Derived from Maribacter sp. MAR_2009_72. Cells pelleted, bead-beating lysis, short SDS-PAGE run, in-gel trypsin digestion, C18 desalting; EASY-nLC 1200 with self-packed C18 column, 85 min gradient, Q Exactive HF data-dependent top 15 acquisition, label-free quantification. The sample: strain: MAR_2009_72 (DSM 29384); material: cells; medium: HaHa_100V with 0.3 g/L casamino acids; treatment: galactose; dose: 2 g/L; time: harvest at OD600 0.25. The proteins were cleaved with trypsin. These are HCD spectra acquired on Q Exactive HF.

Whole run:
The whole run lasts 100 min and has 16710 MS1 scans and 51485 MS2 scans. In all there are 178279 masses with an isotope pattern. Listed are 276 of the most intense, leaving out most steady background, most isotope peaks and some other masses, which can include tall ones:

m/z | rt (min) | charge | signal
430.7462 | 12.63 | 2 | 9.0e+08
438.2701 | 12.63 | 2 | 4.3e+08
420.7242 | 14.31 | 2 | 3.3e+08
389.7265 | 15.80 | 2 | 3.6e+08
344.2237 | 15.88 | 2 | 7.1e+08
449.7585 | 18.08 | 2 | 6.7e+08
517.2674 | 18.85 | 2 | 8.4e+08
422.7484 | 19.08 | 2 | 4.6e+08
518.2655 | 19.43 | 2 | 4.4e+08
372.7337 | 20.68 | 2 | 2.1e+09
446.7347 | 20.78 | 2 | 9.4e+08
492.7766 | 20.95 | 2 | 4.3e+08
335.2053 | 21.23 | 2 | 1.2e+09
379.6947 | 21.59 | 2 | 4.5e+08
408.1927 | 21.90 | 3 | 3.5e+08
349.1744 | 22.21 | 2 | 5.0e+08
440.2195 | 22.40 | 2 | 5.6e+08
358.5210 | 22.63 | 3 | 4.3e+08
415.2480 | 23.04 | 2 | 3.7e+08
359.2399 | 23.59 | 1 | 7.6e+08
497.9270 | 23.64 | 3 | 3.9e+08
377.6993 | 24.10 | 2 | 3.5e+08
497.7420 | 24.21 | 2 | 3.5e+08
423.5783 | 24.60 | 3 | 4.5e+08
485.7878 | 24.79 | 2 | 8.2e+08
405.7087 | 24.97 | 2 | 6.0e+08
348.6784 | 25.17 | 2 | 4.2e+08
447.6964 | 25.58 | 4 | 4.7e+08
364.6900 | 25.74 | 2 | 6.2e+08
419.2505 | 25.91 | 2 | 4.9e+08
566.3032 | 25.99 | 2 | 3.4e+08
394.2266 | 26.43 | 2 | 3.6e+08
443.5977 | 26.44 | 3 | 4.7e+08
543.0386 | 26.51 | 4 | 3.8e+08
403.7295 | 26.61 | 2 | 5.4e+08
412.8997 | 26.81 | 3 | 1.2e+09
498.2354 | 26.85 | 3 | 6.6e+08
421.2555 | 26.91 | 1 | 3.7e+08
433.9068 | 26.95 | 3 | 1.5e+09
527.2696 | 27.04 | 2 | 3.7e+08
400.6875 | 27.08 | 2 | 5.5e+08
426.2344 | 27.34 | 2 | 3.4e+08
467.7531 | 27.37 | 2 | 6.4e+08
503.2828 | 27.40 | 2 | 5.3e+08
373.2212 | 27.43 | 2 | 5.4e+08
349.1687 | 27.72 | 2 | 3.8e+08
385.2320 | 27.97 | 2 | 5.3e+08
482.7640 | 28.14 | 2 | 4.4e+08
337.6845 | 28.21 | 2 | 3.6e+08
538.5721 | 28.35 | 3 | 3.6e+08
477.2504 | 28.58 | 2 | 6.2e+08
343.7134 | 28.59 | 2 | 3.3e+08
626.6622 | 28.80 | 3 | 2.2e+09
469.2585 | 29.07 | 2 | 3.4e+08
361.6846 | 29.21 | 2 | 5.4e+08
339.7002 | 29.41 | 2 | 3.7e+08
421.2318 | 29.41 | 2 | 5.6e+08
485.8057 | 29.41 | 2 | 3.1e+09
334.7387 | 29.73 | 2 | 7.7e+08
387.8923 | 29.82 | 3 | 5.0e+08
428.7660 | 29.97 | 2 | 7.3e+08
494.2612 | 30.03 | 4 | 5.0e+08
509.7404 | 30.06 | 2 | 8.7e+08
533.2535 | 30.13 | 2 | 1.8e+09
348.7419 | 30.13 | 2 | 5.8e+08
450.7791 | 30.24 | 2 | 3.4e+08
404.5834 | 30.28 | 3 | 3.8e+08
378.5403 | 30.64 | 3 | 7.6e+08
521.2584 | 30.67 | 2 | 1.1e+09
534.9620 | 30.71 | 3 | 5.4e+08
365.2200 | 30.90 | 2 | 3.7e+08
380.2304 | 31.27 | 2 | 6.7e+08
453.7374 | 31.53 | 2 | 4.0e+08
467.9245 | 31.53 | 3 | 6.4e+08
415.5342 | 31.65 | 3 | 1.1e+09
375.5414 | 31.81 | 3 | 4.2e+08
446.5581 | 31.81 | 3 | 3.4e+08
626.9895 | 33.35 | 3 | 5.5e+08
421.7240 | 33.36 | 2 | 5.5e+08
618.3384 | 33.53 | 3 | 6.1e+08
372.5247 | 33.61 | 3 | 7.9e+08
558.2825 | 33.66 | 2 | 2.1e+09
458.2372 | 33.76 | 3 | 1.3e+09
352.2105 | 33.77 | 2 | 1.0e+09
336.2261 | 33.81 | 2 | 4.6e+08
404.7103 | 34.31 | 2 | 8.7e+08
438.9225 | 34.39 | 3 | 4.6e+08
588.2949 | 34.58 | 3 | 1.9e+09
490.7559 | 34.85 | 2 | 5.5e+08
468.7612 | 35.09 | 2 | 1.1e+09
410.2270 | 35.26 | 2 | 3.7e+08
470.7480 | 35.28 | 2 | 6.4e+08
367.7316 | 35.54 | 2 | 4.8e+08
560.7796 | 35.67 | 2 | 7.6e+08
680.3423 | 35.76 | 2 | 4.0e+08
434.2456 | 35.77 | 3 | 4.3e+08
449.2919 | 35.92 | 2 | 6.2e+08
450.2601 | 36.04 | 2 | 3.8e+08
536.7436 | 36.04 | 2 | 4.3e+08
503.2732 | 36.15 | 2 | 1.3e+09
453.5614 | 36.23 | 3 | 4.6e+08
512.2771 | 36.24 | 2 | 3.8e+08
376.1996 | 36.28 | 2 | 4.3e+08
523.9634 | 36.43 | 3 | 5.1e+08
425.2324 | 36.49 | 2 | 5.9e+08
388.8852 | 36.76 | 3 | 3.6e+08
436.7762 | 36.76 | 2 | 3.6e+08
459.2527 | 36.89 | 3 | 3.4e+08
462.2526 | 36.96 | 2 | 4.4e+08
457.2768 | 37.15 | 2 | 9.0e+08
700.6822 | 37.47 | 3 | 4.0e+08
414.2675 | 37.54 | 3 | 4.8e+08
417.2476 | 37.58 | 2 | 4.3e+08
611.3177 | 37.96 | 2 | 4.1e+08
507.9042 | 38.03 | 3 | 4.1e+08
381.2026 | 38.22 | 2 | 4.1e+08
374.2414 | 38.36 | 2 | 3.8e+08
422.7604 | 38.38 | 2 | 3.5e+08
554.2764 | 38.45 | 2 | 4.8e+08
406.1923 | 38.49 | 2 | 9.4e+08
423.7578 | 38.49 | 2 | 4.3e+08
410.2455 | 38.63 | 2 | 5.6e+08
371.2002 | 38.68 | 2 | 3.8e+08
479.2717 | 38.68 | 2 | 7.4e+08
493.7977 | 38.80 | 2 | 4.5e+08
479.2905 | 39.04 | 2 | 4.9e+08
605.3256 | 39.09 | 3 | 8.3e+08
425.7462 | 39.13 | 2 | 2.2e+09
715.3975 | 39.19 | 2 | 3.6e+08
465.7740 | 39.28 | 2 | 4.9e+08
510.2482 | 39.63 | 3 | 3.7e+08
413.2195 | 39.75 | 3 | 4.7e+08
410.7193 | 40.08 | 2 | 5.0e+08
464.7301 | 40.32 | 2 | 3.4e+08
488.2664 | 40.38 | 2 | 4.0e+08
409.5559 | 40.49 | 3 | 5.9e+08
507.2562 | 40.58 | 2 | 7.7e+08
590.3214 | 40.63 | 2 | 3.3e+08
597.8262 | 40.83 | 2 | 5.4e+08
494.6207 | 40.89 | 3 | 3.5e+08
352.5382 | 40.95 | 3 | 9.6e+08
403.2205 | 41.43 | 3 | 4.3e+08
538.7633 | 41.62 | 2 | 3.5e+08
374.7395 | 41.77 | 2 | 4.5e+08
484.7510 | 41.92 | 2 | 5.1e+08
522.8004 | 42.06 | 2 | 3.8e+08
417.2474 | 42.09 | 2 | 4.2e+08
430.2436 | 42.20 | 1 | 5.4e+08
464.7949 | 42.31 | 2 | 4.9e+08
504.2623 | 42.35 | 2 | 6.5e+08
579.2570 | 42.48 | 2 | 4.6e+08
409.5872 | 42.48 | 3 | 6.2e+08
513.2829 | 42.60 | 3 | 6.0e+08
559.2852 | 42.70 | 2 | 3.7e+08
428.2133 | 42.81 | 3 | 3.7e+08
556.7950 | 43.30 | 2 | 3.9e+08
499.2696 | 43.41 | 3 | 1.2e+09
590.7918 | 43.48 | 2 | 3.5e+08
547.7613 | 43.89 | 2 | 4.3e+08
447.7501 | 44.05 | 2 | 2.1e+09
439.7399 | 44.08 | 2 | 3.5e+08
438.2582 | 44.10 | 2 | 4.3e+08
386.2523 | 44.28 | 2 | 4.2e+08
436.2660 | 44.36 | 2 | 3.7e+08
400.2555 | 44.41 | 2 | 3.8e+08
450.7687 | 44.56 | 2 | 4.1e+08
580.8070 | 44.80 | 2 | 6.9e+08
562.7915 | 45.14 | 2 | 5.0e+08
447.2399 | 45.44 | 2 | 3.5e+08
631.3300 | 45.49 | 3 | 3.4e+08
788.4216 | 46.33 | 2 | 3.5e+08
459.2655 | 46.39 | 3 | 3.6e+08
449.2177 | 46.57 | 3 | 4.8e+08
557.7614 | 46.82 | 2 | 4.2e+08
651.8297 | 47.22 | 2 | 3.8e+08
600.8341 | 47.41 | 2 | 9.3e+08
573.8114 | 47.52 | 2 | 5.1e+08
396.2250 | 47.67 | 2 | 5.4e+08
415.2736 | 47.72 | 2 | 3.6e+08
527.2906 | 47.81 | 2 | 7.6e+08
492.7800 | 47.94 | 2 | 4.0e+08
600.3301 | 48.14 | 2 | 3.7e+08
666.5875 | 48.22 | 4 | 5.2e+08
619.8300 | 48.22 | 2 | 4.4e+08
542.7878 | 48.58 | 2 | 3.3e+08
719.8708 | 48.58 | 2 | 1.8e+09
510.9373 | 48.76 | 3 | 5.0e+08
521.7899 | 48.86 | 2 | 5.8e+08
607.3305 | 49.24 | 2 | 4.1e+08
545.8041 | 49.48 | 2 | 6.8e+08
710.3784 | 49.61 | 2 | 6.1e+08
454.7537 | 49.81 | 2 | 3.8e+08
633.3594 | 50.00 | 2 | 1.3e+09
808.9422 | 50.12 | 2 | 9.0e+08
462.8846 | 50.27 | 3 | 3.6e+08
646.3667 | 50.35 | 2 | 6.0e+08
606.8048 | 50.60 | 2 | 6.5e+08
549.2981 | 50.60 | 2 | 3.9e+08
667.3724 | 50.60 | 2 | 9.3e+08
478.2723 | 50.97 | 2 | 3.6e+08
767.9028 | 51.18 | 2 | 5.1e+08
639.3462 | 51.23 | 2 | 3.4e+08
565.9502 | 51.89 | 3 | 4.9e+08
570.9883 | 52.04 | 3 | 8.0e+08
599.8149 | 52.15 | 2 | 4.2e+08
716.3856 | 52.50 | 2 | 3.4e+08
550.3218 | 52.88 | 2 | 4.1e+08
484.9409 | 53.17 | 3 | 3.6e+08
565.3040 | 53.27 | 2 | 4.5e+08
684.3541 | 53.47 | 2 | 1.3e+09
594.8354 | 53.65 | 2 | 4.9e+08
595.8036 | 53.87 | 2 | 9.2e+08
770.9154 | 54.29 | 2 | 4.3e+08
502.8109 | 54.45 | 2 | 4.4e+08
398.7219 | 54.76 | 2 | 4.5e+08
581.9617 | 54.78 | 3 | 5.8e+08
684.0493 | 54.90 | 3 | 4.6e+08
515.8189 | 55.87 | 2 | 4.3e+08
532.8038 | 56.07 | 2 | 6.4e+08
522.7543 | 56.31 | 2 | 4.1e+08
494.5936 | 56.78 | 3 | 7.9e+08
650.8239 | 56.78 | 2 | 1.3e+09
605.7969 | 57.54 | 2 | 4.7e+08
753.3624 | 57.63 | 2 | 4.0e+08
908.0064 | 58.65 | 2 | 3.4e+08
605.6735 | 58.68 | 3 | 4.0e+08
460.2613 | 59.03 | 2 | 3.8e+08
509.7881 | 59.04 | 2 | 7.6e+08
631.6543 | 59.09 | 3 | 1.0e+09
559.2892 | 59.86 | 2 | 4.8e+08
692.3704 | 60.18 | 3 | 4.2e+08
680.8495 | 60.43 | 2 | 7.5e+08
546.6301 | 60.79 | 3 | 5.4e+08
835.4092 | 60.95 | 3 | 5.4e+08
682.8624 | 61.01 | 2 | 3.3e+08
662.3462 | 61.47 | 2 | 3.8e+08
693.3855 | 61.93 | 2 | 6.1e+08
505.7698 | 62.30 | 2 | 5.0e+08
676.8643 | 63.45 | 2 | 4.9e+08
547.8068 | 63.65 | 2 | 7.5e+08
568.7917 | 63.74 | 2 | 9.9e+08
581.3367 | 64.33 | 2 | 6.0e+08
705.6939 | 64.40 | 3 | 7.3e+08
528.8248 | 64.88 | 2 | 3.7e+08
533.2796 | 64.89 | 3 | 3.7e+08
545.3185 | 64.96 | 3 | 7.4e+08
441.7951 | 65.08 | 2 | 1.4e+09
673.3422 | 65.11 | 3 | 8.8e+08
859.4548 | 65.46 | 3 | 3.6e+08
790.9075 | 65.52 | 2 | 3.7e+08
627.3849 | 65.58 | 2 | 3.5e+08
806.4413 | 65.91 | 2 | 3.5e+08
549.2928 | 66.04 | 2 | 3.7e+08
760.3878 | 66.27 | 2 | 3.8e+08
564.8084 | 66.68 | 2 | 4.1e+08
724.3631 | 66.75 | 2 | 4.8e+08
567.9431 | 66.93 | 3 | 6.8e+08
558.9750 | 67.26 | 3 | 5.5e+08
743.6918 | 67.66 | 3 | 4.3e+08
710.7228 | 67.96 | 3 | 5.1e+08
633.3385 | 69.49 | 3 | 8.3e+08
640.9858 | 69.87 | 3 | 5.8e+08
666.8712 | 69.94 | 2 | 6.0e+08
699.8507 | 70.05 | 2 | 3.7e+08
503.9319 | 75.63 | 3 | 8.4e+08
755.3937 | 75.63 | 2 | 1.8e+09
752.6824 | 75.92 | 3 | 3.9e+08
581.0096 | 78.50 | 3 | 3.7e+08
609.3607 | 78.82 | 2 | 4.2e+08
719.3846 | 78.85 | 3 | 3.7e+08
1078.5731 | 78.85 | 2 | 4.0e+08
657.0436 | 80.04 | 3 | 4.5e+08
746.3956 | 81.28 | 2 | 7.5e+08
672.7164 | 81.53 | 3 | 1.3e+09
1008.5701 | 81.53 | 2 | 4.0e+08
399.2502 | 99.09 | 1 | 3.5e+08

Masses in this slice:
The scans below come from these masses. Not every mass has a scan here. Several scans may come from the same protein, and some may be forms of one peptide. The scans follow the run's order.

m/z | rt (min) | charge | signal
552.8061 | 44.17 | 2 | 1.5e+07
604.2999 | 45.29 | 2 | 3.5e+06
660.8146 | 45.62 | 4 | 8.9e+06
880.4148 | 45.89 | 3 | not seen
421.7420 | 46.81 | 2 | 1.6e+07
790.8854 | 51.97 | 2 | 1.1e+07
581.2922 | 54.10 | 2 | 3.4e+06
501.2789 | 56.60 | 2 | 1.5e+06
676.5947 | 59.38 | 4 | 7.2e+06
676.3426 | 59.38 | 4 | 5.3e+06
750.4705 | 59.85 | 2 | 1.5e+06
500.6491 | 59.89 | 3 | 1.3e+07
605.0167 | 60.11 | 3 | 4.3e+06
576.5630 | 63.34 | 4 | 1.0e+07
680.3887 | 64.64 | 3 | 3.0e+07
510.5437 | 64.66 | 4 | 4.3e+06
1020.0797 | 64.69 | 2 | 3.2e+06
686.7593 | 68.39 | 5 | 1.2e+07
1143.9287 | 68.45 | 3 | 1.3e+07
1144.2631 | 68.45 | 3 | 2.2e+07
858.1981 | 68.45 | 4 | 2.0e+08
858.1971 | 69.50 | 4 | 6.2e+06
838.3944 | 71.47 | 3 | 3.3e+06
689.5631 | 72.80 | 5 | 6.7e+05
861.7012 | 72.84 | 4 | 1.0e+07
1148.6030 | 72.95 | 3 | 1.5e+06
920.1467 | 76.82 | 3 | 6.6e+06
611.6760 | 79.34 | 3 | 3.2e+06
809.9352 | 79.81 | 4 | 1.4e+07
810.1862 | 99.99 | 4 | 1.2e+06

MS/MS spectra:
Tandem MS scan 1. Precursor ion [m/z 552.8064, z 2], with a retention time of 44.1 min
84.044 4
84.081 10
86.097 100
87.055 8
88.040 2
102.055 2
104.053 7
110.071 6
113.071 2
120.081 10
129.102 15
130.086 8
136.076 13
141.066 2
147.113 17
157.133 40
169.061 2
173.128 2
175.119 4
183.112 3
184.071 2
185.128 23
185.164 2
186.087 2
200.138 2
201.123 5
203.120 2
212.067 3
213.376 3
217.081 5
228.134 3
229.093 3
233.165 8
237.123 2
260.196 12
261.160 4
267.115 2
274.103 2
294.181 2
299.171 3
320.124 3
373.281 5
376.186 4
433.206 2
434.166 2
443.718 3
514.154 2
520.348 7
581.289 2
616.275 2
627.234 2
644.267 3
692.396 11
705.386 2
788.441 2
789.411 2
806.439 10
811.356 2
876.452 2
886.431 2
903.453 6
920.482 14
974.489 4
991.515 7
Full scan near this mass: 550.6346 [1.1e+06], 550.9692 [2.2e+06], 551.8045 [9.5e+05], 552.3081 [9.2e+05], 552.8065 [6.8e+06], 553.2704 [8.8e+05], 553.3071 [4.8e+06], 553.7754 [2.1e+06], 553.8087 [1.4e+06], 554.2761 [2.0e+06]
First choice: LANNGDFILK [99%]
Labelled peaks: y1 147.113, y2 260.196, y3 373.281, y4 520.348, y6 692.396, y7 806.439, y8 920.482, y9 991.515, b2 185.128, b3 299.171, y1-H2O 129.102, y1-NH3 130.086, y7-NH3 789.411, y8-NH3 903.453, y9-NH3 974.489, a2 157.133, internal AN 186.087, internal NN 229.093, internal FI-CO 233.165, internal FI 261.160, internal GDF 320.124, internal DFI 376.186, internal GDFI 433.206, internal NGDF 434.166, Imm-K-NH3 84.081, Imm-L/I 86.097, Imm-N 87.055, Imm-D 88.040, Imm-F 120.081

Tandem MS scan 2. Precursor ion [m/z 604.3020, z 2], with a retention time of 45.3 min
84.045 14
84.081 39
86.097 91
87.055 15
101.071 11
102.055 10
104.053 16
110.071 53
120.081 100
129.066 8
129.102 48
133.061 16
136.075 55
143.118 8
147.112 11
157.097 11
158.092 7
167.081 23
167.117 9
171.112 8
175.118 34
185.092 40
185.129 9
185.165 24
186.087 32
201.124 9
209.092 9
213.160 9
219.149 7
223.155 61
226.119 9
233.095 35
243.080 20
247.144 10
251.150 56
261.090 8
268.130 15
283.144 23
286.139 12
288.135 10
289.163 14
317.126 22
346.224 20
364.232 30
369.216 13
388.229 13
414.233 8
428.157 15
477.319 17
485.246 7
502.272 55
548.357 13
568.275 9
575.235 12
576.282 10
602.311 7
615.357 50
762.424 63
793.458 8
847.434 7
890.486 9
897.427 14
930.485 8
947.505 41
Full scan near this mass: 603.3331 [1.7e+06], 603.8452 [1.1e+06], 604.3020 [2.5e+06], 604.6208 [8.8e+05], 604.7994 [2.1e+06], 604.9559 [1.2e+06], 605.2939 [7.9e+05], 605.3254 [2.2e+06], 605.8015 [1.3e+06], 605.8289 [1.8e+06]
First choice: EMGQFLNVNR [90%]
Labelled peaks: y1 175.118, y2 289.163, y3 388.229, y4 502.272, y5 615.357, y6 762.424, y7 890.486, y8 947.505, b2 261.090, y1-NH3 158.092, y4-NH3 485.246, y8-NH3 930.485, b2-H2O 243.080, b4-H2O 428.157, a1 102.055, a2 233.095, internal GQ 186.087, internal MGQ 317.126, Imm-E-H2O 84.045, Imm-L/I 86.097, Imm-N 87.055, Imm-Q 101.071, Imm-M 104.053, Imm-F 120.081

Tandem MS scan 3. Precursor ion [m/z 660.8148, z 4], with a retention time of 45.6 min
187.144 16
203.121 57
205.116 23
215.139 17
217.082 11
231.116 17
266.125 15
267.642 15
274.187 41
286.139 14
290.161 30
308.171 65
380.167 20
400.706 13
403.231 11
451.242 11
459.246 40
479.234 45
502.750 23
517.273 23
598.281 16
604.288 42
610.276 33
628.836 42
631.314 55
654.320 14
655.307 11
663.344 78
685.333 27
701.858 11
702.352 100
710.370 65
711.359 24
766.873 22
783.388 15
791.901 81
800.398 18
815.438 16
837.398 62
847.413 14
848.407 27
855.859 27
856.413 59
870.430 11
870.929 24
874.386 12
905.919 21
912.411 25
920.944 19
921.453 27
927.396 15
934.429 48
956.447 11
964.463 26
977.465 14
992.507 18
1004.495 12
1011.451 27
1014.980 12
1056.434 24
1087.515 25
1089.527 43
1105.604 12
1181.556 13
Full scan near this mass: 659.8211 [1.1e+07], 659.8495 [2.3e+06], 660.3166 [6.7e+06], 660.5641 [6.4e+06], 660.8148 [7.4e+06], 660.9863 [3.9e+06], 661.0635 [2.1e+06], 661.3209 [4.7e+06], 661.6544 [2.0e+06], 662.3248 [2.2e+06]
First choice: GAHNVMTSEEYYGRDLIANNEVR with an M+2 precursor [99%]
Labelled peaks: y2 274.187, y3 403.231, y4 517.273, y5 631.314, y6 702.352, y7 815.438, y11++ 628.836, y12++ 710.370, y13++ 791.901, y14++ 856.413, y15++ 920.944, y16++ 964.463, y17++ 1014.980, y21+++ 837.398, b3 266.125, b4 380.167, b5 479.234, b6 610.276, b9 927.396, b10 1056.434, b15++ 855.859, b16++ 912.411, y6-NH3 685.333, y12-NH3++ 701.858, y13-NH3++ 783.388, y14-H2O++ 847.413, b5-H2O++ 231.116, a5 451.242, internal SE 217.082, y15++ isotope 921.453

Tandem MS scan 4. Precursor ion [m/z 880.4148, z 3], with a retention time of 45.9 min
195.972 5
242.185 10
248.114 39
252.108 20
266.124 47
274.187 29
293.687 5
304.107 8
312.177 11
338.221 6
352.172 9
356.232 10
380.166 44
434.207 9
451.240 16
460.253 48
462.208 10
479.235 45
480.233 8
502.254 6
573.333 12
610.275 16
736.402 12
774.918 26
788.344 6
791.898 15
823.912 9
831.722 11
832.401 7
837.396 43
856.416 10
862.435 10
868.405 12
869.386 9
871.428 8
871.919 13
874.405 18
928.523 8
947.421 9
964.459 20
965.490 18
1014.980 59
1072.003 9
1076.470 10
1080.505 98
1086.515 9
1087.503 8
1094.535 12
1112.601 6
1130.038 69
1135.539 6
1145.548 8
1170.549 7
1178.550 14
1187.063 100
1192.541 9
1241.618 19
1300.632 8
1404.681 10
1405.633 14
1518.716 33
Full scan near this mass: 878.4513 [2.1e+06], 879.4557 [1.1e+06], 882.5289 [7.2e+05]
First choice: GAHNVMTSEEYYGRDLIANNEVR with an M+1 precursor [90%]
Labelled peaks: y2 274.187, y8 928.523, y13++ 791.898, y14++ 856.416, y16++ 964.459, y17++ 1014.980, y18++ 1080.505, y19++ 1130.038, y20++ 1187.063, y21+++ 837.396, b3 266.124, b4 380.166, b5 479.235, b6 610.275, y18-NH3++ 1072.003, y20-NH3++ 1178.550, b3-H2O 248.114, b5-NH3 462.208, a4 352.172, a5 451.240, p-NH3+++ 874.405, internal HN 252.108

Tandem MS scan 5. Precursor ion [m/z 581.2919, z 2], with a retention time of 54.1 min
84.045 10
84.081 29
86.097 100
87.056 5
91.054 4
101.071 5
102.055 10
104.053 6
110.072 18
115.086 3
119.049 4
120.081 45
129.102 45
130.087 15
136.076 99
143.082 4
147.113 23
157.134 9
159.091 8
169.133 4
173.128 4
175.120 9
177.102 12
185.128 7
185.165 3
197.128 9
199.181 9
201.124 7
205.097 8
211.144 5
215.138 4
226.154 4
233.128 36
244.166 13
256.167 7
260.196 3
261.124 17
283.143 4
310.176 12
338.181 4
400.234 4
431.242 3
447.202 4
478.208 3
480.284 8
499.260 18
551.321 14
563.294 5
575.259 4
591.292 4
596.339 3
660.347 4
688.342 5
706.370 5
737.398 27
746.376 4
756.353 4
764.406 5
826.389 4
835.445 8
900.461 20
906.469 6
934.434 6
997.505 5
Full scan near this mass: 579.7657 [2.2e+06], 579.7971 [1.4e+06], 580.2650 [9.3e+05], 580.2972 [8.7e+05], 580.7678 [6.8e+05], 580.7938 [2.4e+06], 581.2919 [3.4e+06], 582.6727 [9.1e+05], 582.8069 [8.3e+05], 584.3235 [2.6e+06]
First choice: YPYWAGIYK with an M+1 precursor [99%]
Labelled peaks: y1 147.113, y2 310.176, y4 480.284, y5 551.321, y6 737.398, y7 900.461, y8 997.505, y8++ 499.260, b2 261.124, y1-H2O 129.102, y1-NH3 130.087, a2 233.128, internal PYW 447.202, internal YWAG 478.208, internal PYWAG 575.259, internal PYWAGI 688.342, Imm-K-NH3 84.081, Imm-L/I 86.097, Imm-Y 136.076, Imm-W 159.091

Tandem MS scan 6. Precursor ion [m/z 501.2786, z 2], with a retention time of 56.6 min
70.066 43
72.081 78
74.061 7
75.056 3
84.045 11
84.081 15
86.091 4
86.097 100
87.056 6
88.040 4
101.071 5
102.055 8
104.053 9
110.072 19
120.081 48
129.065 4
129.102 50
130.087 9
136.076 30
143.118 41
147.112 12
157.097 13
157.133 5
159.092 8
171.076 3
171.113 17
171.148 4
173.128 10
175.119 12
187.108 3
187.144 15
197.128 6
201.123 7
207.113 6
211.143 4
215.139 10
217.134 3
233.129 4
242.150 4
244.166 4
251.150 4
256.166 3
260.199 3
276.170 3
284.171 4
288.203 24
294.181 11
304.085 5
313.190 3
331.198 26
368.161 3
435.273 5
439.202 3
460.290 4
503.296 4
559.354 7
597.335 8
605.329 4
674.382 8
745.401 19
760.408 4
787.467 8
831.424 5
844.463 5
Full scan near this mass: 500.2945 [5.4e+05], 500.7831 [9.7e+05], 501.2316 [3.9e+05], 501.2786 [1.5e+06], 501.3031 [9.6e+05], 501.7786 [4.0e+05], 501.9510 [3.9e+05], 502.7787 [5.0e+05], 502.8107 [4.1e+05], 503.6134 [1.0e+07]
First choice: GIAYGFVFK [60%]
Labelled peaks: y1 147.112, y2 294.181, y5 597.335, y6 760.408, b2 171.113, b3 242.150, y1-H2O 129.102, y1-NH3 130.087, y2-H2O 276.170, a2 143.118, internal YGF 368.161, Imm-V 72.081, Imm-K-NH3 84.081, Imm-L/I 86.097, Imm-F 120.081, Imm-Y 136.076

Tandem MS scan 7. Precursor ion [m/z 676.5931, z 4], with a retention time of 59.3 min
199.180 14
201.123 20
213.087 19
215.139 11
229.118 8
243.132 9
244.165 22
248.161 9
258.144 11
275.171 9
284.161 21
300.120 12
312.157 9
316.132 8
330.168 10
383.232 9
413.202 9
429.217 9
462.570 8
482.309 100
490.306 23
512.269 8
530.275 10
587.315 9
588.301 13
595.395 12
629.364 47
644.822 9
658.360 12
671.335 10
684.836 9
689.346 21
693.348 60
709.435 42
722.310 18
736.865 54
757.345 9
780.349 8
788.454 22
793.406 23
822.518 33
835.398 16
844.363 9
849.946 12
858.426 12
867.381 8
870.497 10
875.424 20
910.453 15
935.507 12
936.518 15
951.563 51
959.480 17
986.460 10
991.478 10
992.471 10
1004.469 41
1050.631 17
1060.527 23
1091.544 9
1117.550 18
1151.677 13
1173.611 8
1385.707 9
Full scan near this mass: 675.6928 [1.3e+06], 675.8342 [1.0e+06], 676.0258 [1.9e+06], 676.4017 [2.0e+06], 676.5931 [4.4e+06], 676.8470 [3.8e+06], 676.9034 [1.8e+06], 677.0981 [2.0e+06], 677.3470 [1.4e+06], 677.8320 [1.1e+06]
First choice: SSDKGLTWEIISPDLTTNDPEKQK with an M+1 precursor [99%]
Labelled peaks: y2 275.171, y5 629.364, y7 858.426, y8 959.480, y9 1060.527, y10 1173.611, y10++ 587.315, y11++ 644.822, y12++ 693.348, y12+++ 462.570, y13++ 736.865, y14++ 793.406, y15++ 849.946, b6 588.301, b7 689.346, b8 875.424, b9 1004.469, b10 1117.550, y2-NH3 258.144, y12-NH3++ 684.836, b7-H2O 671.335, b9-H2O 986.460, internal IS 201.123, internal PD 213.087, internal LT 215.139, internal DL 229.118, internal EI 243.132, internal SPD 300.120, internal DLT-H2O 312.157, internal WE 316.132, internal DLT 330.168, internal ISPD 413.202

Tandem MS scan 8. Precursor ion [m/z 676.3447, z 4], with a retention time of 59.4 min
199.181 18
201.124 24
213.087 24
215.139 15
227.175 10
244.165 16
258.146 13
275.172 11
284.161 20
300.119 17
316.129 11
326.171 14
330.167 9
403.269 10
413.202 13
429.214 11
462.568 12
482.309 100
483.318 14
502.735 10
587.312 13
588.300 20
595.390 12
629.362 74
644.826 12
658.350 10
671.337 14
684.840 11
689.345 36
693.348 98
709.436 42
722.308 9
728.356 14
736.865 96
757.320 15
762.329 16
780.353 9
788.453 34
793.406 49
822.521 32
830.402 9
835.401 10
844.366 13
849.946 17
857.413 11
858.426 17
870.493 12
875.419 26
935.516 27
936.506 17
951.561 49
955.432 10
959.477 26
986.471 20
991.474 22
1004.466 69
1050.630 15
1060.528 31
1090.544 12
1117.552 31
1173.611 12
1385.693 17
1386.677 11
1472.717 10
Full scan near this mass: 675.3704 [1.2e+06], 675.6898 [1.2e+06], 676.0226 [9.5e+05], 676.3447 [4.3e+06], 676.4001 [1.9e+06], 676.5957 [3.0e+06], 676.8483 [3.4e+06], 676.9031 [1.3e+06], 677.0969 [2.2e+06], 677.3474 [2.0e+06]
First choice: SSDKGLTWEIISPDLTTNDPEKQK [99%]
Labelled peaks: y2 275.172, y3 403.269, y5 629.362, y7 858.426, y8 959.477, y9 1060.528, y10 1173.611, y10++ 587.312, y11++ 644.826, y12 1385.693, y12++ 693.348, y12+++ 462.568, y13 1472.717, y13++ 736.865, y14++ 793.406, y15++ 849.946, b6 588.300, b7 689.345, b8 875.419, b9 1004.466, b9++ 502.735, b10 1117.552, y2-NH3 258.146, y12-NH3++ 684.840, y13-NH3++ 728.356, b7-H2O 671.337, b8-H2O 857.413, b8-H2O++ 429.214, internal II-CO 199.181, internal IS 201.124, internal PD 213.087, internal LT 215.139, internal II 227.175, internal SPD 300.119, internal WE 316.129, internal PDL 326.171, internal DLT 330.167, internal ISPD 413.202

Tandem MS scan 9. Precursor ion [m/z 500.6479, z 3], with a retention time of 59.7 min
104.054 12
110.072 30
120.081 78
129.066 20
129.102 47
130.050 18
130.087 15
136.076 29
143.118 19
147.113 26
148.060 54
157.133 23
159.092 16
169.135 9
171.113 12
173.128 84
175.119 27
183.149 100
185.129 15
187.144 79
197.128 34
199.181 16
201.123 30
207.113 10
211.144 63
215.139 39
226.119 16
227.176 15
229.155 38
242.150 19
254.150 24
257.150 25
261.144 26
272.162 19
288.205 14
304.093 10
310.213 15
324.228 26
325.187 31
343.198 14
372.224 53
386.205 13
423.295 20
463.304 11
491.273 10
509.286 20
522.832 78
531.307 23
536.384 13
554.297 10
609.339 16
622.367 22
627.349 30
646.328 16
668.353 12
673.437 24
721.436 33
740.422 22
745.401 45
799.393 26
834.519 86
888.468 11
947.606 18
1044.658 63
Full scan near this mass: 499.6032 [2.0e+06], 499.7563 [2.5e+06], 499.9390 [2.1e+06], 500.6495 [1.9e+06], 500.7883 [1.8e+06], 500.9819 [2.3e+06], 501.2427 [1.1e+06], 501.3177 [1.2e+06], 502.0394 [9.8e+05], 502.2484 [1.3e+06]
First choice: AGITIPILVLHPQK [99%]
Labelled peaks: y1 147.113, y3 372.224, y4 509.286, y5 622.367, y6 721.436, y7 834.519, y8 947.606, y9 1044.658, y9++ 522.832, b2 129.066, b3 242.150, b4 343.198, y1-H2O 129.102, y1-NH3 130.087, y4-H2O 491.273, b4-H2O 325.187, internal GIT-H2O 254.150, internal GIT 272.162, internal IPI 324.228, internal PILV 423.295, internal LVLH 463.304, internal PILVL 536.384, internal PILVLH 673.437, Imm-H 110.072

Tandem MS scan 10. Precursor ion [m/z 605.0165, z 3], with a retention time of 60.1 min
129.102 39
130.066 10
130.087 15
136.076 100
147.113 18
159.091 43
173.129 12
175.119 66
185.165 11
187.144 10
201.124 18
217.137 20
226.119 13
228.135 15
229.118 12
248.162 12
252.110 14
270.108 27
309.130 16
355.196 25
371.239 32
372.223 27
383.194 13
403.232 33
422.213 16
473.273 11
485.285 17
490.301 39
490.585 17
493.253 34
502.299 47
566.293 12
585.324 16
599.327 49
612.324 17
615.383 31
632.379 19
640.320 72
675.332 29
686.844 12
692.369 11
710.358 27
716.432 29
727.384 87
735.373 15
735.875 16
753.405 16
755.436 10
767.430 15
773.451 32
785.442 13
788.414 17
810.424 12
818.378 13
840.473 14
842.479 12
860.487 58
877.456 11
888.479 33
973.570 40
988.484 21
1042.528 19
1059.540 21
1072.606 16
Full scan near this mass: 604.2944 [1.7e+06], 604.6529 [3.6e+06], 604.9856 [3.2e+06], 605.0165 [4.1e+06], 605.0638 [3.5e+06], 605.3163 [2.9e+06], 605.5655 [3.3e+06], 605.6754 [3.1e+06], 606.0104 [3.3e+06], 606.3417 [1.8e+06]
First choice: KINLYIDLIQNNPVR [99%]
Labelled peaks: y1 175.119, y3 371.239, y4 485.285, y5 599.327, y6 727.384, y7 840.473, b5 632.379, b7 860.487, b8 973.570, y6-NH3 710.358, b7-H2O 842.479, Imm-Y 136.076

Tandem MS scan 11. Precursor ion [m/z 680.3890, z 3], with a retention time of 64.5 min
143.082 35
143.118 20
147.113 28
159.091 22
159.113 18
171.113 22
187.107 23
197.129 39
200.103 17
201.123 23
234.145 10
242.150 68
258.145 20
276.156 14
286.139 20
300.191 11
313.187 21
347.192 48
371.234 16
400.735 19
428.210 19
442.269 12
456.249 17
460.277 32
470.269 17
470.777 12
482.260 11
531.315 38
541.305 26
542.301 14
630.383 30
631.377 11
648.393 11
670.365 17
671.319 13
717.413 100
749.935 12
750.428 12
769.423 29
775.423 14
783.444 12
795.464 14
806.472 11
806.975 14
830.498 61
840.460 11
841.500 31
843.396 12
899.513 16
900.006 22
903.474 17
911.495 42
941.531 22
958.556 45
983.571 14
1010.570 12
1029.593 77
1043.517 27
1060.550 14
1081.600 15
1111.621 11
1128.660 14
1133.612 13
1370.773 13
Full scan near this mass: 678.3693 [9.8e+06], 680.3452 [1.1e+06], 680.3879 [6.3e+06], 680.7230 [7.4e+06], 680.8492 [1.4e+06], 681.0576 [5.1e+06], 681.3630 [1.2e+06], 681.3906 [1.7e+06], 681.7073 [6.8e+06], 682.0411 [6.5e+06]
First choice: AAVADIKNQVAQLSVAIAEK [99%]
Labelled peaks: y1 147.113, y2 276.156, y3 347.192, y4 460.277, y5 531.315, y6 630.383, y7 717.413, y8 830.498, y9 958.556, y10 1029.593, y11 1128.660, y13 1370.773, y14++ 749.935, y15++ 806.472, y17++ 899.513, b2 143.082, b3 242.150, b4 313.187, b5 428.210, b6 541.305, b8 783.444, b9 911.495, b9++ 456.249, b10 1010.570, b11 1081.600, y2-H2O 258.145, y4-H2O 442.269, y9-NH3 941.531, y9-H2O++ 470.777, internal AV-CO 143.118, internal SV-CO 159.113, internal AV 171.113, internal SV 187.107, internal AQ 200.103, internal LS 201.123, internal VAD 286.139, internal LSV 300.191, internal KNQV 470.269, y15++ isotope 806.975, y17++ isotope 900.006

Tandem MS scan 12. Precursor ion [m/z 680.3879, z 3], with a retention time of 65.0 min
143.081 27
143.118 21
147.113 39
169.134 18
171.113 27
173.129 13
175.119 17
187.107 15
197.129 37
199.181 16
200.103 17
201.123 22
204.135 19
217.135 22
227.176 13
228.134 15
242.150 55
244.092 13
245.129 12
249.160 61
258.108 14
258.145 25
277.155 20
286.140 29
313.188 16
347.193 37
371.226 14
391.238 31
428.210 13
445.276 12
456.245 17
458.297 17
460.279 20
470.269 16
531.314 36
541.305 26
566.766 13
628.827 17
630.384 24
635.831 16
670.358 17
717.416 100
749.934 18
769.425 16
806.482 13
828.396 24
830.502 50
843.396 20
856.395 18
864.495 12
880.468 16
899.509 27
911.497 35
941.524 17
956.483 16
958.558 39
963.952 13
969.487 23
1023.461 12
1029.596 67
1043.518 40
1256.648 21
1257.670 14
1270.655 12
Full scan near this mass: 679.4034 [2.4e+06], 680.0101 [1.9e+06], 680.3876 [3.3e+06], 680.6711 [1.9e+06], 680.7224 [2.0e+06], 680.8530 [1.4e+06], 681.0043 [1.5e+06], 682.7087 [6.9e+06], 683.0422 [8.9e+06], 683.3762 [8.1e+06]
The same precursor as scan 11. The peaks in common include that scan's y6, y7, y8, y9, y10, y14++, y15++ and y17++.
First choice: AAVADIKNQVAQLSVAIAEK [99%]
Labelled peaks: y1 147.113, y3 347.193, y4 460.279, y5 531.314, y6 630.384, y7 717.416, y8 830.502, y9 958.558, y10 1029.596, y14++ 749.934, y15++ 806.482, y17++ 899.509, b2 143.081, b3 242.150, b4 313.188, b6 541.305, b9 911.497, y2-H2O 258.145, y9-NH3 941.524, internal AV-CO 143.118, internal AV 171.113, internal LS-CO 173.129, internal SV 187.107, internal AQ 200.103, internal LS 201.123, internal QV 228.134, internal VAD 286.140

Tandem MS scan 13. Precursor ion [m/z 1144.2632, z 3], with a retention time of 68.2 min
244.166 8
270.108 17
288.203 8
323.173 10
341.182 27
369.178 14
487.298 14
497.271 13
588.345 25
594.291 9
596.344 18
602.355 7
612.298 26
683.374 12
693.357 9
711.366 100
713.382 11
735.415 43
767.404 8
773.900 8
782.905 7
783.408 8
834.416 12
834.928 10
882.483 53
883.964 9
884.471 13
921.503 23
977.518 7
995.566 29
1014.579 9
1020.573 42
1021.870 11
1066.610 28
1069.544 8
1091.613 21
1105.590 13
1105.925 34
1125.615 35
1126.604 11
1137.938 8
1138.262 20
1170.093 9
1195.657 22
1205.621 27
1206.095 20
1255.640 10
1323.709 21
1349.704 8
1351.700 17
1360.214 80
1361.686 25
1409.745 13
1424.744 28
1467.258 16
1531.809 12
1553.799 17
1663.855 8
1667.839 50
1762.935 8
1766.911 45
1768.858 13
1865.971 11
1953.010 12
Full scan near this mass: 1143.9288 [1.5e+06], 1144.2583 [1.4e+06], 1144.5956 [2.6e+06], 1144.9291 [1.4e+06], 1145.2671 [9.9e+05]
First choice: DGPVKDVPLVANSGQSVVNETQEALFFTSRPK with an M+1 precursor [99%]
Labelled peaks: y2 244.166, y4 487.298, y5 588.345, y6 735.415, y7 882.483, y8 995.566, y9 1066.610, y10 1195.657, y11 1323.709, y12 1424.744, y13 1553.799, y14 1667.839, y14++ 834.416, y15 1766.911, y15++ 883.964, y16 1865.971, y17 1953.010, y19++ 1069.544, y21++ 1170.093, y22++ 1205.621, y25++ 1360.214, y26++ 1409.745, y27++ 1467.258, y31+++ 1105.590, b3 270.108, b4 369.178, b5 497.271, b6 612.298, b7 711.366, b9 921.503, b10 1020.573, b11 1091.613, b14 1349.704, b16++ 782.905, b17 1663.855, b18 1762.935, y25-NH3++ 1351.700, b6-H2O 594.291, b7-H2O 693.357, b16-H2O++ 773.900, a4 341.182, a7 683.374, p-H2O+++ 1137.938, p-NH3+++ 1138.262, b16++ isotope 783.408, y15++ isotope 884.471, y31+++ isotope 1105.925

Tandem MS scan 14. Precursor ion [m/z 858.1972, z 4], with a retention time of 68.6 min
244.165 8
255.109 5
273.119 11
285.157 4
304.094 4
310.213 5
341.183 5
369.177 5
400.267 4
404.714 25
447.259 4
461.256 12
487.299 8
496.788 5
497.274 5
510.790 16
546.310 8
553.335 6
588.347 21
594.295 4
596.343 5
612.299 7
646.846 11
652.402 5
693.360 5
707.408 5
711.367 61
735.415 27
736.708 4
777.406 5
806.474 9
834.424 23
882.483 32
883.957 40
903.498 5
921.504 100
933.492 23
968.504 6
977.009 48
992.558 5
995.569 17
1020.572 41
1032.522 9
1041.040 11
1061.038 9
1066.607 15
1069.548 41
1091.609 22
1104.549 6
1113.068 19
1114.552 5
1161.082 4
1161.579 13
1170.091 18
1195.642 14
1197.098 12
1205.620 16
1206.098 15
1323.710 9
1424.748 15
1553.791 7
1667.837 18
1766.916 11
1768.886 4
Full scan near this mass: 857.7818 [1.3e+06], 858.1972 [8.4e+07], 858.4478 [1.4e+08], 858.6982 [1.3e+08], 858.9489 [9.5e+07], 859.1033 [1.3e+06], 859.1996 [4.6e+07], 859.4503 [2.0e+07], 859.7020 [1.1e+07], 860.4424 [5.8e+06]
First choice: DGPVKDVPLVANSGQSVVNETQEALFFTSRPK [99%]
Labelled peaks: y2 244.165, y3 400.267, y4 487.299, y5 588.347, y6 735.415, y7 882.483, y8 995.569, y9 1066.607, y10 1195.642, y11 1323.710, y12 1424.748, y13 1553.791, y13++ 777.406, y14 1667.837, y14++ 834.424, y15 1766.916, y15++ 883.957, y16++ 933.492, y17++ 977.009, y18++ 1041.040, y19++ 1069.548, y20++ 1113.068, y21++ 1170.091, b4 369.177, b5 497.274, b6 612.299, b7 711.367, b8++ 404.714, b9 921.504, b9++ 461.256, b10 1020.572, b10++ 510.790, b11 1091.609, b11++ 546.310, b13++ 646.846, y17-NH3++ 968.504, y18-NH3++ 1032.522, y19-NH3++ 1061.038, y20-NH3++ 1104.549, y21-H2O++ 1161.082, y21-NH3++ 1161.579, y22-NH3++ 1197.098, b7-H2O 693.360, b9-H2O 903.498, a4 341.183, internal ANS-H2O 255.109, internal ANS 273.119, internal VAN 285.157, internal VPL 310.213

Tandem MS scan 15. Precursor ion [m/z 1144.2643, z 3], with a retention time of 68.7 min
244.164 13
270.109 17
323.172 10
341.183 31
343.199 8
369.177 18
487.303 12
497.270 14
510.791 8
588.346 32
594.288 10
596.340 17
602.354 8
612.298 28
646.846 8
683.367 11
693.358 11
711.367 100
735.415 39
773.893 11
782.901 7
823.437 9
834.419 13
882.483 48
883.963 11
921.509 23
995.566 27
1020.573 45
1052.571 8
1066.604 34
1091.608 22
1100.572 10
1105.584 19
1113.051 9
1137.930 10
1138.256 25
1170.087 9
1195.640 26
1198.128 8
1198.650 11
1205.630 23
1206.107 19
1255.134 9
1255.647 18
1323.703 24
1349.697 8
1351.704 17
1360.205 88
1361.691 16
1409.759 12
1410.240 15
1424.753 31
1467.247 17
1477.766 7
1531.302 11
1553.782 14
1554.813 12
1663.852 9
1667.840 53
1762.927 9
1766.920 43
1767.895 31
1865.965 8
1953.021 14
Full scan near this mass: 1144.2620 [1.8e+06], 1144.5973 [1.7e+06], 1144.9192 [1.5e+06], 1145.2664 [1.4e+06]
First choice: DGPVKDVPLVANSGQSVVNETQEALFFTSRPK with an M+1 precursor [99%]
Labelled peaks: y2 244.164, y4 487.303, y5 588.346, y6 735.415, y7 882.483, y8 995.566, y9 1066.604, y10 1195.640, y11 1323.703, y12 1424.753, y13 1553.782, y14 1667.840, y14++ 834.419, y15 1766.920, y15++ 883.963, y16 1865.965, y17 1953.021, y20++ 1113.051, y21++ 1170.087, y23++ 1255.134, y25++ 1360.205, y26++ 1409.759, y27++ 1467.247, y28++ 1531.302, y31+++ 1105.584, b3 270.109, b4 369.177, b5 497.270, b6 612.298, b7 711.367, b9 921.509, b10 1020.573, b10++ 510.791, b11 1091.608, b13++ 646.846, b14 1349.697, b15 1477.766, b16++ 782.901, b17 1663.852, b18 1762.927, y25-NH3++ 1351.704, b6-H2O 594.288, b7-H2O 693.358, b16-H2O++ 773.893, b17-H2O++ 823.437, a4 341.183, p-H2O+++ 1137.930, p-NH3+++ 1138.256, internal VKD 343.199

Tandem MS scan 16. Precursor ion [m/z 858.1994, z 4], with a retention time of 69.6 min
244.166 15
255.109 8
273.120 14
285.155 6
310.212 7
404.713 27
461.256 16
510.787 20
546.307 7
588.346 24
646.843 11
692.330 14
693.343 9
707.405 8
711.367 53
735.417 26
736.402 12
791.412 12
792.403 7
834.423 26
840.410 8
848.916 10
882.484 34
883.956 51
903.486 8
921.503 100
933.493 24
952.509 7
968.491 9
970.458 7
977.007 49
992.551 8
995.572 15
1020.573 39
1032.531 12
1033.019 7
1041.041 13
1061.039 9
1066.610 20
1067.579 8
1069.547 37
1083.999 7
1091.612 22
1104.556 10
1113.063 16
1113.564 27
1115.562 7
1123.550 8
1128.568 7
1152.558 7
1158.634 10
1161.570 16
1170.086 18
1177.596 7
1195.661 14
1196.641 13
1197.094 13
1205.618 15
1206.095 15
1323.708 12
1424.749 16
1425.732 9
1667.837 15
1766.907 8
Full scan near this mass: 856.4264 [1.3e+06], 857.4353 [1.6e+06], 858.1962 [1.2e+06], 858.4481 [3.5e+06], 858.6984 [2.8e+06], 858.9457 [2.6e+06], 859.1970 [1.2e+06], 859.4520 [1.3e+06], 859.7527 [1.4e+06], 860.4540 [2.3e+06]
The same precursor as scan 14. The peaks in common include scan 14's y15, y15++, y16++, y17++, y18++, y19++, y20++ and y21++.
First choice: DGPVKDVPLVANSGQSVVNETQEALFFTSRPK [99%]
Labelled peaks: y2 244.166, y5 588.346, y6 735.417, y7 882.484, y8 995.572, y9 1066.610, y11 1323.708, y12 1424.749, y14 1667.837, y14++ 834.423, y15 1766.907, y15++ 883.956, y16++ 933.493, y17++ 977.007, y18++ 1041.041, y19++ 1069.547, y20++ 1113.063, y21++ 1170.086, b7 711.367, b8++ 404.713, b9 921.503, b9++ 461.256, b10 1020.573, b10++ 510.787, b11 1091.612, b11++ 546.307, b13++ 646.843, y17-NH3++ 968.491, y18-NH3++ 1032.531, y19-NH3++ 1061.039, y20-NH3++ 1104.556, y21-NH3++ 1161.570, y22-NH3++ 1197.094, b9-H2O 903.486, internal ANS-H2O 255.109, internal ANS 273.120, internal VAN 285.155, internal VPL 310.212, y20++ isotope 1113.564

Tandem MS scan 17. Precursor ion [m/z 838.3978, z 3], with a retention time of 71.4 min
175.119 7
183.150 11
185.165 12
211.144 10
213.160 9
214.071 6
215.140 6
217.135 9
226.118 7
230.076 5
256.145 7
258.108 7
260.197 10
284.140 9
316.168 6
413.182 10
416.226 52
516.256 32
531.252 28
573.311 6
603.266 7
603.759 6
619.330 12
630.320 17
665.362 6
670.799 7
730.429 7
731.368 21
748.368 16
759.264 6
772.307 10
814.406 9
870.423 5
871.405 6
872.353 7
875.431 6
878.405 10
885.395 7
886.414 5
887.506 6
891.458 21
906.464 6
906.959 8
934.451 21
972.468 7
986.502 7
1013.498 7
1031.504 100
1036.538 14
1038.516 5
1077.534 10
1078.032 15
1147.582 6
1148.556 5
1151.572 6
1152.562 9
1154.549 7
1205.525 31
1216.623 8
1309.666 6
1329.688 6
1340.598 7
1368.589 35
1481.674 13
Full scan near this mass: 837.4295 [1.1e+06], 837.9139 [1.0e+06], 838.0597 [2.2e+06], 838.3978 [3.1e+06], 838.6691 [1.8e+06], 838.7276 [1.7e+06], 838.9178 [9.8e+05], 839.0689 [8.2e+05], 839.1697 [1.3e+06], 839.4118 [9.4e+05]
First choice: FSVLGNHDYGDYIPWETEELK with an M+1 precursor [90%]
Labelled peaks: y2 260.197, y5 619.330, y6 748.368, y7 934.451, y8 1031.504, y8++ 516.256, b11 1205.525, b11++ 603.266, b12 1368.589, b13 1481.674, y8-H2O 1013.498, b3-H2O 316.168, a12 1340.598, internal PWE 413.182

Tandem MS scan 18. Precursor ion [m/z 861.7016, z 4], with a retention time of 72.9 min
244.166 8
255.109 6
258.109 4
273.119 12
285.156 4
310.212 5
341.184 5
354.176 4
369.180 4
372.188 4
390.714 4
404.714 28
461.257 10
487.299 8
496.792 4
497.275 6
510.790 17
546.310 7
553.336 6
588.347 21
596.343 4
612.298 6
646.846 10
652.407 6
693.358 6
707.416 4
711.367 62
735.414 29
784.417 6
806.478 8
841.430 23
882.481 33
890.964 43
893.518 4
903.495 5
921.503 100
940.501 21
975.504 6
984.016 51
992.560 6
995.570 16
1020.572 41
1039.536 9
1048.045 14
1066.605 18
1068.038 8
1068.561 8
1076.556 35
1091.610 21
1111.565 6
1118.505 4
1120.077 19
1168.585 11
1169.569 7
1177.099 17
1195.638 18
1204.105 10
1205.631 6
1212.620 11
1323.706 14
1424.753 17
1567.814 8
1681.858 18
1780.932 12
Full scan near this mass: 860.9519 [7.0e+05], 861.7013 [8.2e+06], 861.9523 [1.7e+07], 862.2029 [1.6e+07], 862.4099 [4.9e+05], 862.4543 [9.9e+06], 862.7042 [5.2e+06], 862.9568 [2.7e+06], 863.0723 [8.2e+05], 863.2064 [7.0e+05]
Relative to scan 16, the neutral mass is about 14.01 Da heavier. Shared peaks include that scan's y2, y5, y6, y7, y8, y9, y11 and y12. Moved by the same mass, divided by the ion's charge: scan 16's y14 to 1681.858, y14++ to 841.430, y15 to 1780.932, y15++ to 890.964, y16++ to 940.501.
First choice: DGPVKDVPLVANSGQSVVNE[Methyl]TQEALFFTSRPK [90%]
Labelled peaks: y2 244.166, y4 487.299, y5 588.347, y6 735.414, y7 882.481, y8 995.570, y9 1066.605, y10 1195.638, y11 1323.706, y12 1424.753, y13 1567.814, y13++ 784.417, y14 1681.858, y14++ 841.430, y15 1780.932, y15++ 890.964, y16++ 940.501, y17++ 984.016, y18++ 1048.045, y19++ 1076.556, y20++ 1120.077, y21++ 1177.099, y22++ 1212.620, b4 369.180, b5 497.275, b6 612.298, b7 711.367, b8++ 404.714, b9 921.503, b9++ 461.257, b10 1020.572, b10++ 510.790, b11 1091.610, b11++ 546.310, b13++ 646.846, y17-NH3++ 975.504, y18-NH3++ 1039.536, y19-NH3++ 1068.038, y20-NH3++ 1111.565, y21-NH3++ 1168.585, y22-NH3++ 1204.105, b7-H2O 693.358, b9-H2O 903.495, a4 341.184, internal ANS-H2O 255.109, internal NE[Methyl] 258.109, internal ANS 273.119, internal VAN 285.156, internal VPL 310.212, internal VANS 372.188

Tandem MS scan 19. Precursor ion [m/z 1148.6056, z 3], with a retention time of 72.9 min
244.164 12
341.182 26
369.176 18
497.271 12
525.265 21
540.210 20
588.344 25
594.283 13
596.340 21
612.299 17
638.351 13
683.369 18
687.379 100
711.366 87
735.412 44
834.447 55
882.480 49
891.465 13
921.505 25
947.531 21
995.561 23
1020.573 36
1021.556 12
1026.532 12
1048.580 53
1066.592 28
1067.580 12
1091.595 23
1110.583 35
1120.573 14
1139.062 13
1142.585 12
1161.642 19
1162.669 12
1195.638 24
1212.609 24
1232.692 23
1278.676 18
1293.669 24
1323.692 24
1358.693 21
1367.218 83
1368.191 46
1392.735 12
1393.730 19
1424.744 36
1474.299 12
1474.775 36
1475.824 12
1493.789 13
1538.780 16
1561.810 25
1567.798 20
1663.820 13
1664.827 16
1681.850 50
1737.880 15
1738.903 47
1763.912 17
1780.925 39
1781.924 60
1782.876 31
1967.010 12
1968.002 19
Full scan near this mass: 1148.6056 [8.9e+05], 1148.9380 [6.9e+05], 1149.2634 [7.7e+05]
Same neutral mass as scan 18, in a different charge state and at about the same time. Shared peaks include that scan's y9, y10, y11, y12, y13, y14, y15 and y22++.
First choice: DGPVKDVPLVANSGQSVVNE[Methyl]TQEALFFTSRPK [90%]
Labelled peaks: y2 244.164, y5 588.344, y6 735.412, y7 882.480, y8 995.561, y9 1066.592, y10 1195.638, y11 1323.692, y12 1424.744, y13 1567.798, y14 1681.850, y15 1780.925, y17 1967.010, y22++ 1212.609, y25++ 1367.218, b4 369.176, b5 497.271, b6 612.299, b7 711.366, b9 921.505, b10 1020.573, b11 1091.595, y9-H2O 1048.580, y14-H2O 1663.820, y14-NH3 1664.827, y15-NH3 1763.912, y25-NH3++ 1358.693, b6-H2O 594.283, a4 341.182, a7 683.369, p-H2O+++ 1142.585, y15 isotope 1781.924, y17 isotope 1968.002

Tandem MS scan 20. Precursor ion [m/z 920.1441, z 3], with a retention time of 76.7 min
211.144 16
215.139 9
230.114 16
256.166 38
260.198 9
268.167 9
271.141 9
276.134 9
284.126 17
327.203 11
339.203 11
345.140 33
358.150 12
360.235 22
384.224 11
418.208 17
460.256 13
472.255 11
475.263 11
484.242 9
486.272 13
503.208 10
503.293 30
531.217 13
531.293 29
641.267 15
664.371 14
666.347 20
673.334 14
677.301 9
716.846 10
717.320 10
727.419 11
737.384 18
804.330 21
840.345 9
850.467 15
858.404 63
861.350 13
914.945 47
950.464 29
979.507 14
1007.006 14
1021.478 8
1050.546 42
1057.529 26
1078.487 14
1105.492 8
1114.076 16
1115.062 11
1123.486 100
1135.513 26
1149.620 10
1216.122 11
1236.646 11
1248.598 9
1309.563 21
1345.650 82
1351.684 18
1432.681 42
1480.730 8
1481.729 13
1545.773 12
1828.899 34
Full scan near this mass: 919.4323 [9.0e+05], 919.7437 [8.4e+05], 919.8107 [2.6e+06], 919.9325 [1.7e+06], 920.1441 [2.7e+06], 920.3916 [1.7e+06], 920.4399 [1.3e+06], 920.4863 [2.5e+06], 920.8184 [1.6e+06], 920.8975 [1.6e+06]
First choice: AALAGFITIAPDALSPLGGYPGNDDKGR with an M+1 precursor [99%]
Labelled peaks: y3 360.235, y4 475.263, y8 858.404, y9 1021.478, y10 1078.487, y11 1135.513, y12 1248.598, y13 1345.650, y13++ 673.334, y14 1432.681, y14++ 716.846, y15 1545.773, y18 1828.899, y18++ 914.945, y19++ 950.464, y20++ 1007.006, y21++ 1057.529, y22++ 1114.076, y24++ 1216.122, b3 256.166, b4 327.203, b5 384.224, b6 531.293, b8-H2O 727.419, internal PL 211.144, internal IT 215.139, internal PLG 268.167, internal AGF 276.134, internal APD 284.126, internal PDALS 484.242

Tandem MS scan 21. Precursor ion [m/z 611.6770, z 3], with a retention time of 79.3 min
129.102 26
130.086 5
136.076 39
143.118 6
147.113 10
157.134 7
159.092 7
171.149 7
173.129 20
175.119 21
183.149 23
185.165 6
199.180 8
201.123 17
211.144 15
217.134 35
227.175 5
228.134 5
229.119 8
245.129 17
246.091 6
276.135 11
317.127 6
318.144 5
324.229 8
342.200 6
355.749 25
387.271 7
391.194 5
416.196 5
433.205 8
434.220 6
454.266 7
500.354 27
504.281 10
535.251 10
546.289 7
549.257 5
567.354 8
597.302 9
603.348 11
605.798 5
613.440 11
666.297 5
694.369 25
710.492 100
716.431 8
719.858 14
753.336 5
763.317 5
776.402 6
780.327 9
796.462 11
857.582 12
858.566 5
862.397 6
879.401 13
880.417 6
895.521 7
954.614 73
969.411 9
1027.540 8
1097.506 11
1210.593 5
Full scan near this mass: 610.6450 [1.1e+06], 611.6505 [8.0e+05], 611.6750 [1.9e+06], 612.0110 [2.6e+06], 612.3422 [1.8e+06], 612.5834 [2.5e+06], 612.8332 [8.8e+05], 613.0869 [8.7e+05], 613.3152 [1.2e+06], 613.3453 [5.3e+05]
First choice: STFQAMNVPFPILLVR [99%]
Labelled peaks: y1 175.119, y3 387.271, y4 500.354, y5 613.440, y6 710.492, y6++ 355.749, y8 954.614, b5 535.251, b6 666.297, b7 780.327, b8 879.401, b3-H2O 318.144, internal AMN 317.127, internal PIL 324.229, internal AMNV 416.196
Likely interfering peptide: KIDPITQVLDIIKENEYATDK/4 at m/z 612.33, with y1 147.113, b4 454.266, b8 895.521, y8 969.411, y9 1097.506, y10 1210.593

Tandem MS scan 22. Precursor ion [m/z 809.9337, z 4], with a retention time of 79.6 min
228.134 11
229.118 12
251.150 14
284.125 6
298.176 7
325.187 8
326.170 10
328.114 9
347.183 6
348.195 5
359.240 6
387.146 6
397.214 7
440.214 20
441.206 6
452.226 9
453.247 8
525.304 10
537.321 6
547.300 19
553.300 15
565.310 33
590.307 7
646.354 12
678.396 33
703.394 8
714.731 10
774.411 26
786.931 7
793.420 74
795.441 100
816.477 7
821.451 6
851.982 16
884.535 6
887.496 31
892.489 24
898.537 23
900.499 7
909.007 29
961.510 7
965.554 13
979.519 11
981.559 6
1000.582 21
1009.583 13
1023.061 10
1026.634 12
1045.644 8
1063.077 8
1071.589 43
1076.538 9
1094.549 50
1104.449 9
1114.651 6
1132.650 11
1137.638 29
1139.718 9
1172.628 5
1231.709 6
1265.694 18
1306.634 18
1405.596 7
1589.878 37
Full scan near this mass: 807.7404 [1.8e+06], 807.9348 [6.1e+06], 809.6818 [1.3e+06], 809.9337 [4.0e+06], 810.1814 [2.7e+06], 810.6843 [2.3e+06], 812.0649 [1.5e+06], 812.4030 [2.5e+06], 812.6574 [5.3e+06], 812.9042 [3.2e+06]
First choice: HLNSLIDVSDPDINLPNIQHLIQSAEAIR with an M+1 precursor [99%]
Labelled peaks: y3 359.240, y6 646.354, y7 774.411, y8 887.496, y9 1000.582, y10 1137.638, y11 1265.694, y14 1589.878, y14++ 795.441, y15++ 851.982, y16++ 909.007, y17++ 965.554, y18++ 1023.061, y19++ 1071.589, y19+++ 714.731, y21++ 1172.628, b2 251.150, b4 452.226, b5 565.310, b6 678.396, b7 793.420, b7++ 397.214, b8 892.489, b9 979.519, b10 1094.549, b12 1306.634, y14-NH3++ 786.931, y16-NH3++ 900.499, y19-NH3++ 1063.077, b3-H2O 347.183, b5-H2O 547.300, b9-H2O 961.510, b10-H2O 1076.538, internal LN 228.134, internal ID 229.118, internal NLP 325.187, internal PDI 326.170, internal DPD 328.114, internal PDIN 440.214, internal PNIQ 453.247, internal PDINL 553.300, internal PNIQH 590.307, internal PNIQHL 703.394

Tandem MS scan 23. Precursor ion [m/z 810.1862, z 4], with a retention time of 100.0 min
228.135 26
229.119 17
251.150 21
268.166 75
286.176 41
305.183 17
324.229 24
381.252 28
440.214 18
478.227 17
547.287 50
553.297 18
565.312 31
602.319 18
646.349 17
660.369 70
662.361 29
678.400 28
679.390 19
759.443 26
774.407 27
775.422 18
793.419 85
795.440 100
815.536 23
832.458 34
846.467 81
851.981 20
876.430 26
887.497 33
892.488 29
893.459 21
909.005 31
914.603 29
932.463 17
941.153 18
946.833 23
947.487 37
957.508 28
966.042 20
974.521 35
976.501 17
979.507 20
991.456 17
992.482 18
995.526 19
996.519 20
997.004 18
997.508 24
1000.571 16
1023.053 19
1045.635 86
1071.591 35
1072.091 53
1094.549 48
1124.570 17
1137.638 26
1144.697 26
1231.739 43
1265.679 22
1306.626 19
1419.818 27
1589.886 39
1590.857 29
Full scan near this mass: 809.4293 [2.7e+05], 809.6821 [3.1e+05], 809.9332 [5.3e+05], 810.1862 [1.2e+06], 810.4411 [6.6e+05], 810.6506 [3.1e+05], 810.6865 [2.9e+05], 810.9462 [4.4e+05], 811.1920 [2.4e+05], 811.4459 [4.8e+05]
First choice: HLNSLIDVSDPDINLPNIQHLIQSAEAIR with an M+2 precursor [98%]
Labelled peaks: y6 646.349, y7 774.407, y8 887.497, y9 1000.571, y10 1137.638, y11 1265.679, y14 1589.886, y14++ 795.440, y15++ 851.981, y16++ 909.005, y18++ 1023.053, y19++ 1071.591, b2 251.150, b5 565.312, b6 678.400, b7 793.419, b8 892.488, b9 979.507, b10 1094.549, b12 1306.626, b7-H2O 775.422, internal PDIN 440.214, internal PDINL 553.297, y19++ isotope 1072.091

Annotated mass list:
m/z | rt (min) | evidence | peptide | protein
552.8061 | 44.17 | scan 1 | LANNGDFILK | -
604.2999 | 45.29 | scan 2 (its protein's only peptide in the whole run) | EMGQFLNVNR | Calcineurin-like phosphoesterase domain-containing protein (A0ABY0USL6) (rests on one peptide)
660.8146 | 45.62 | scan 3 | GAHNVMTSEEYYGRDLIANNEVR with an M+2 precursor | -
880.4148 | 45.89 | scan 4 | GAHNVMTSEEYYGRDLIANNEVR with an M+1 precursor | -
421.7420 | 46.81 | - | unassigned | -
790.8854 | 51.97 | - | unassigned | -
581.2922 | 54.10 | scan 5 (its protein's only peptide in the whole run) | YPYWAGIYK with an M+1 precursor | Calcineurin-like phosphoesterase domain-containing protein (A0ABY0USL6) (rests on one peptide)
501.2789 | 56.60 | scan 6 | GIAYGFVFK (uncertain) | -
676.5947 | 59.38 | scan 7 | SSDKGLTWEIISPDLTTNDPEKQK with an M+1 precursor | -
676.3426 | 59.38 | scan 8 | SSDKGLTWEIISPDLTTNDPEKQK | -
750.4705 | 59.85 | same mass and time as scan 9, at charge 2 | AGITIPILVLHPQK | -
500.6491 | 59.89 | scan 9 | AGITIPILVLHPQK | -
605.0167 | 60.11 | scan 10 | KINLYIDLIQNNPVR | -
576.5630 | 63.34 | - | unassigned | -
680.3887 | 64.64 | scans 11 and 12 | AAVADIKNQVAQLSVAIAEK | -
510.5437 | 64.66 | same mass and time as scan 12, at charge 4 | AAVADIKNQVAQLSVAIAEK | -
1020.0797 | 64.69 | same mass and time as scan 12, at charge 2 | AAVADIKNQVAQLSVAIAEK | -
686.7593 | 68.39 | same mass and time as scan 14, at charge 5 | DGPVKDVPLVANSGQSVVNETQEALFFTSRPK | -
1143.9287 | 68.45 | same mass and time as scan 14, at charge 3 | DGPVKDVPLVANSGQSVVNETQEALFFTSRPK | -
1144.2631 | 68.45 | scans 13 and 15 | DGPVKDVPLVANSGQSVVNETQEALFFTSRPK with an M+1 precursor | -
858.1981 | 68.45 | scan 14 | DGPVKDVPLVANSGQSVVNETQEALFFTSRPK | -
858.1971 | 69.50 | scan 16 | DGPVKDVPLVANSGQSVVNETQEALFFTSRPK | -
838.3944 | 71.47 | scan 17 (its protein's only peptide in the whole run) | FSVLGNHDYGDYIPWETEELK with an M+1 precursor | Calcineurin-like phosphoesterase domain-containing protein (A0ABY0USL6) (rests on one peptide)
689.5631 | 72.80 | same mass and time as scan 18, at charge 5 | DGPVKDVPLVANSGQSVVNE[Methyl]TQEALFFTSRPK | -
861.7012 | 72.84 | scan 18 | DGPVKDVPLVANSGQSVVNE[Methyl]TQEALFFTSRPK | -
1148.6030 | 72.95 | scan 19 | DGPVKDVPLVANSGQSVVNE[Methyl]TQEALFFTSRPK | -
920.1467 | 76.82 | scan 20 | AALAGFITIAPDALSPLGGYPGNDDKGR with an M+1 precursor | -
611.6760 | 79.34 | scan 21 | STFQAMNVPFPILLVR | -
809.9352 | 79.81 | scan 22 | HLNSLIDVSDPDINLPNIQHLIQSAEAIR with an M+1 precursor | -
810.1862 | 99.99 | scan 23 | HLNSLIDVSDPDINLPNIQHLIQSAEAIR with an M+2 precursor | -

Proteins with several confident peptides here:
- Scans 2, 5 and 17: 3 peptides of Calcineurin-like phosphoesterase domain-containing protein (SAMN05192545_2813, A0ABY0USL6, Maribacter dokdonensis). These scans cover residues 227-247 and 363-381 of its 409 residues.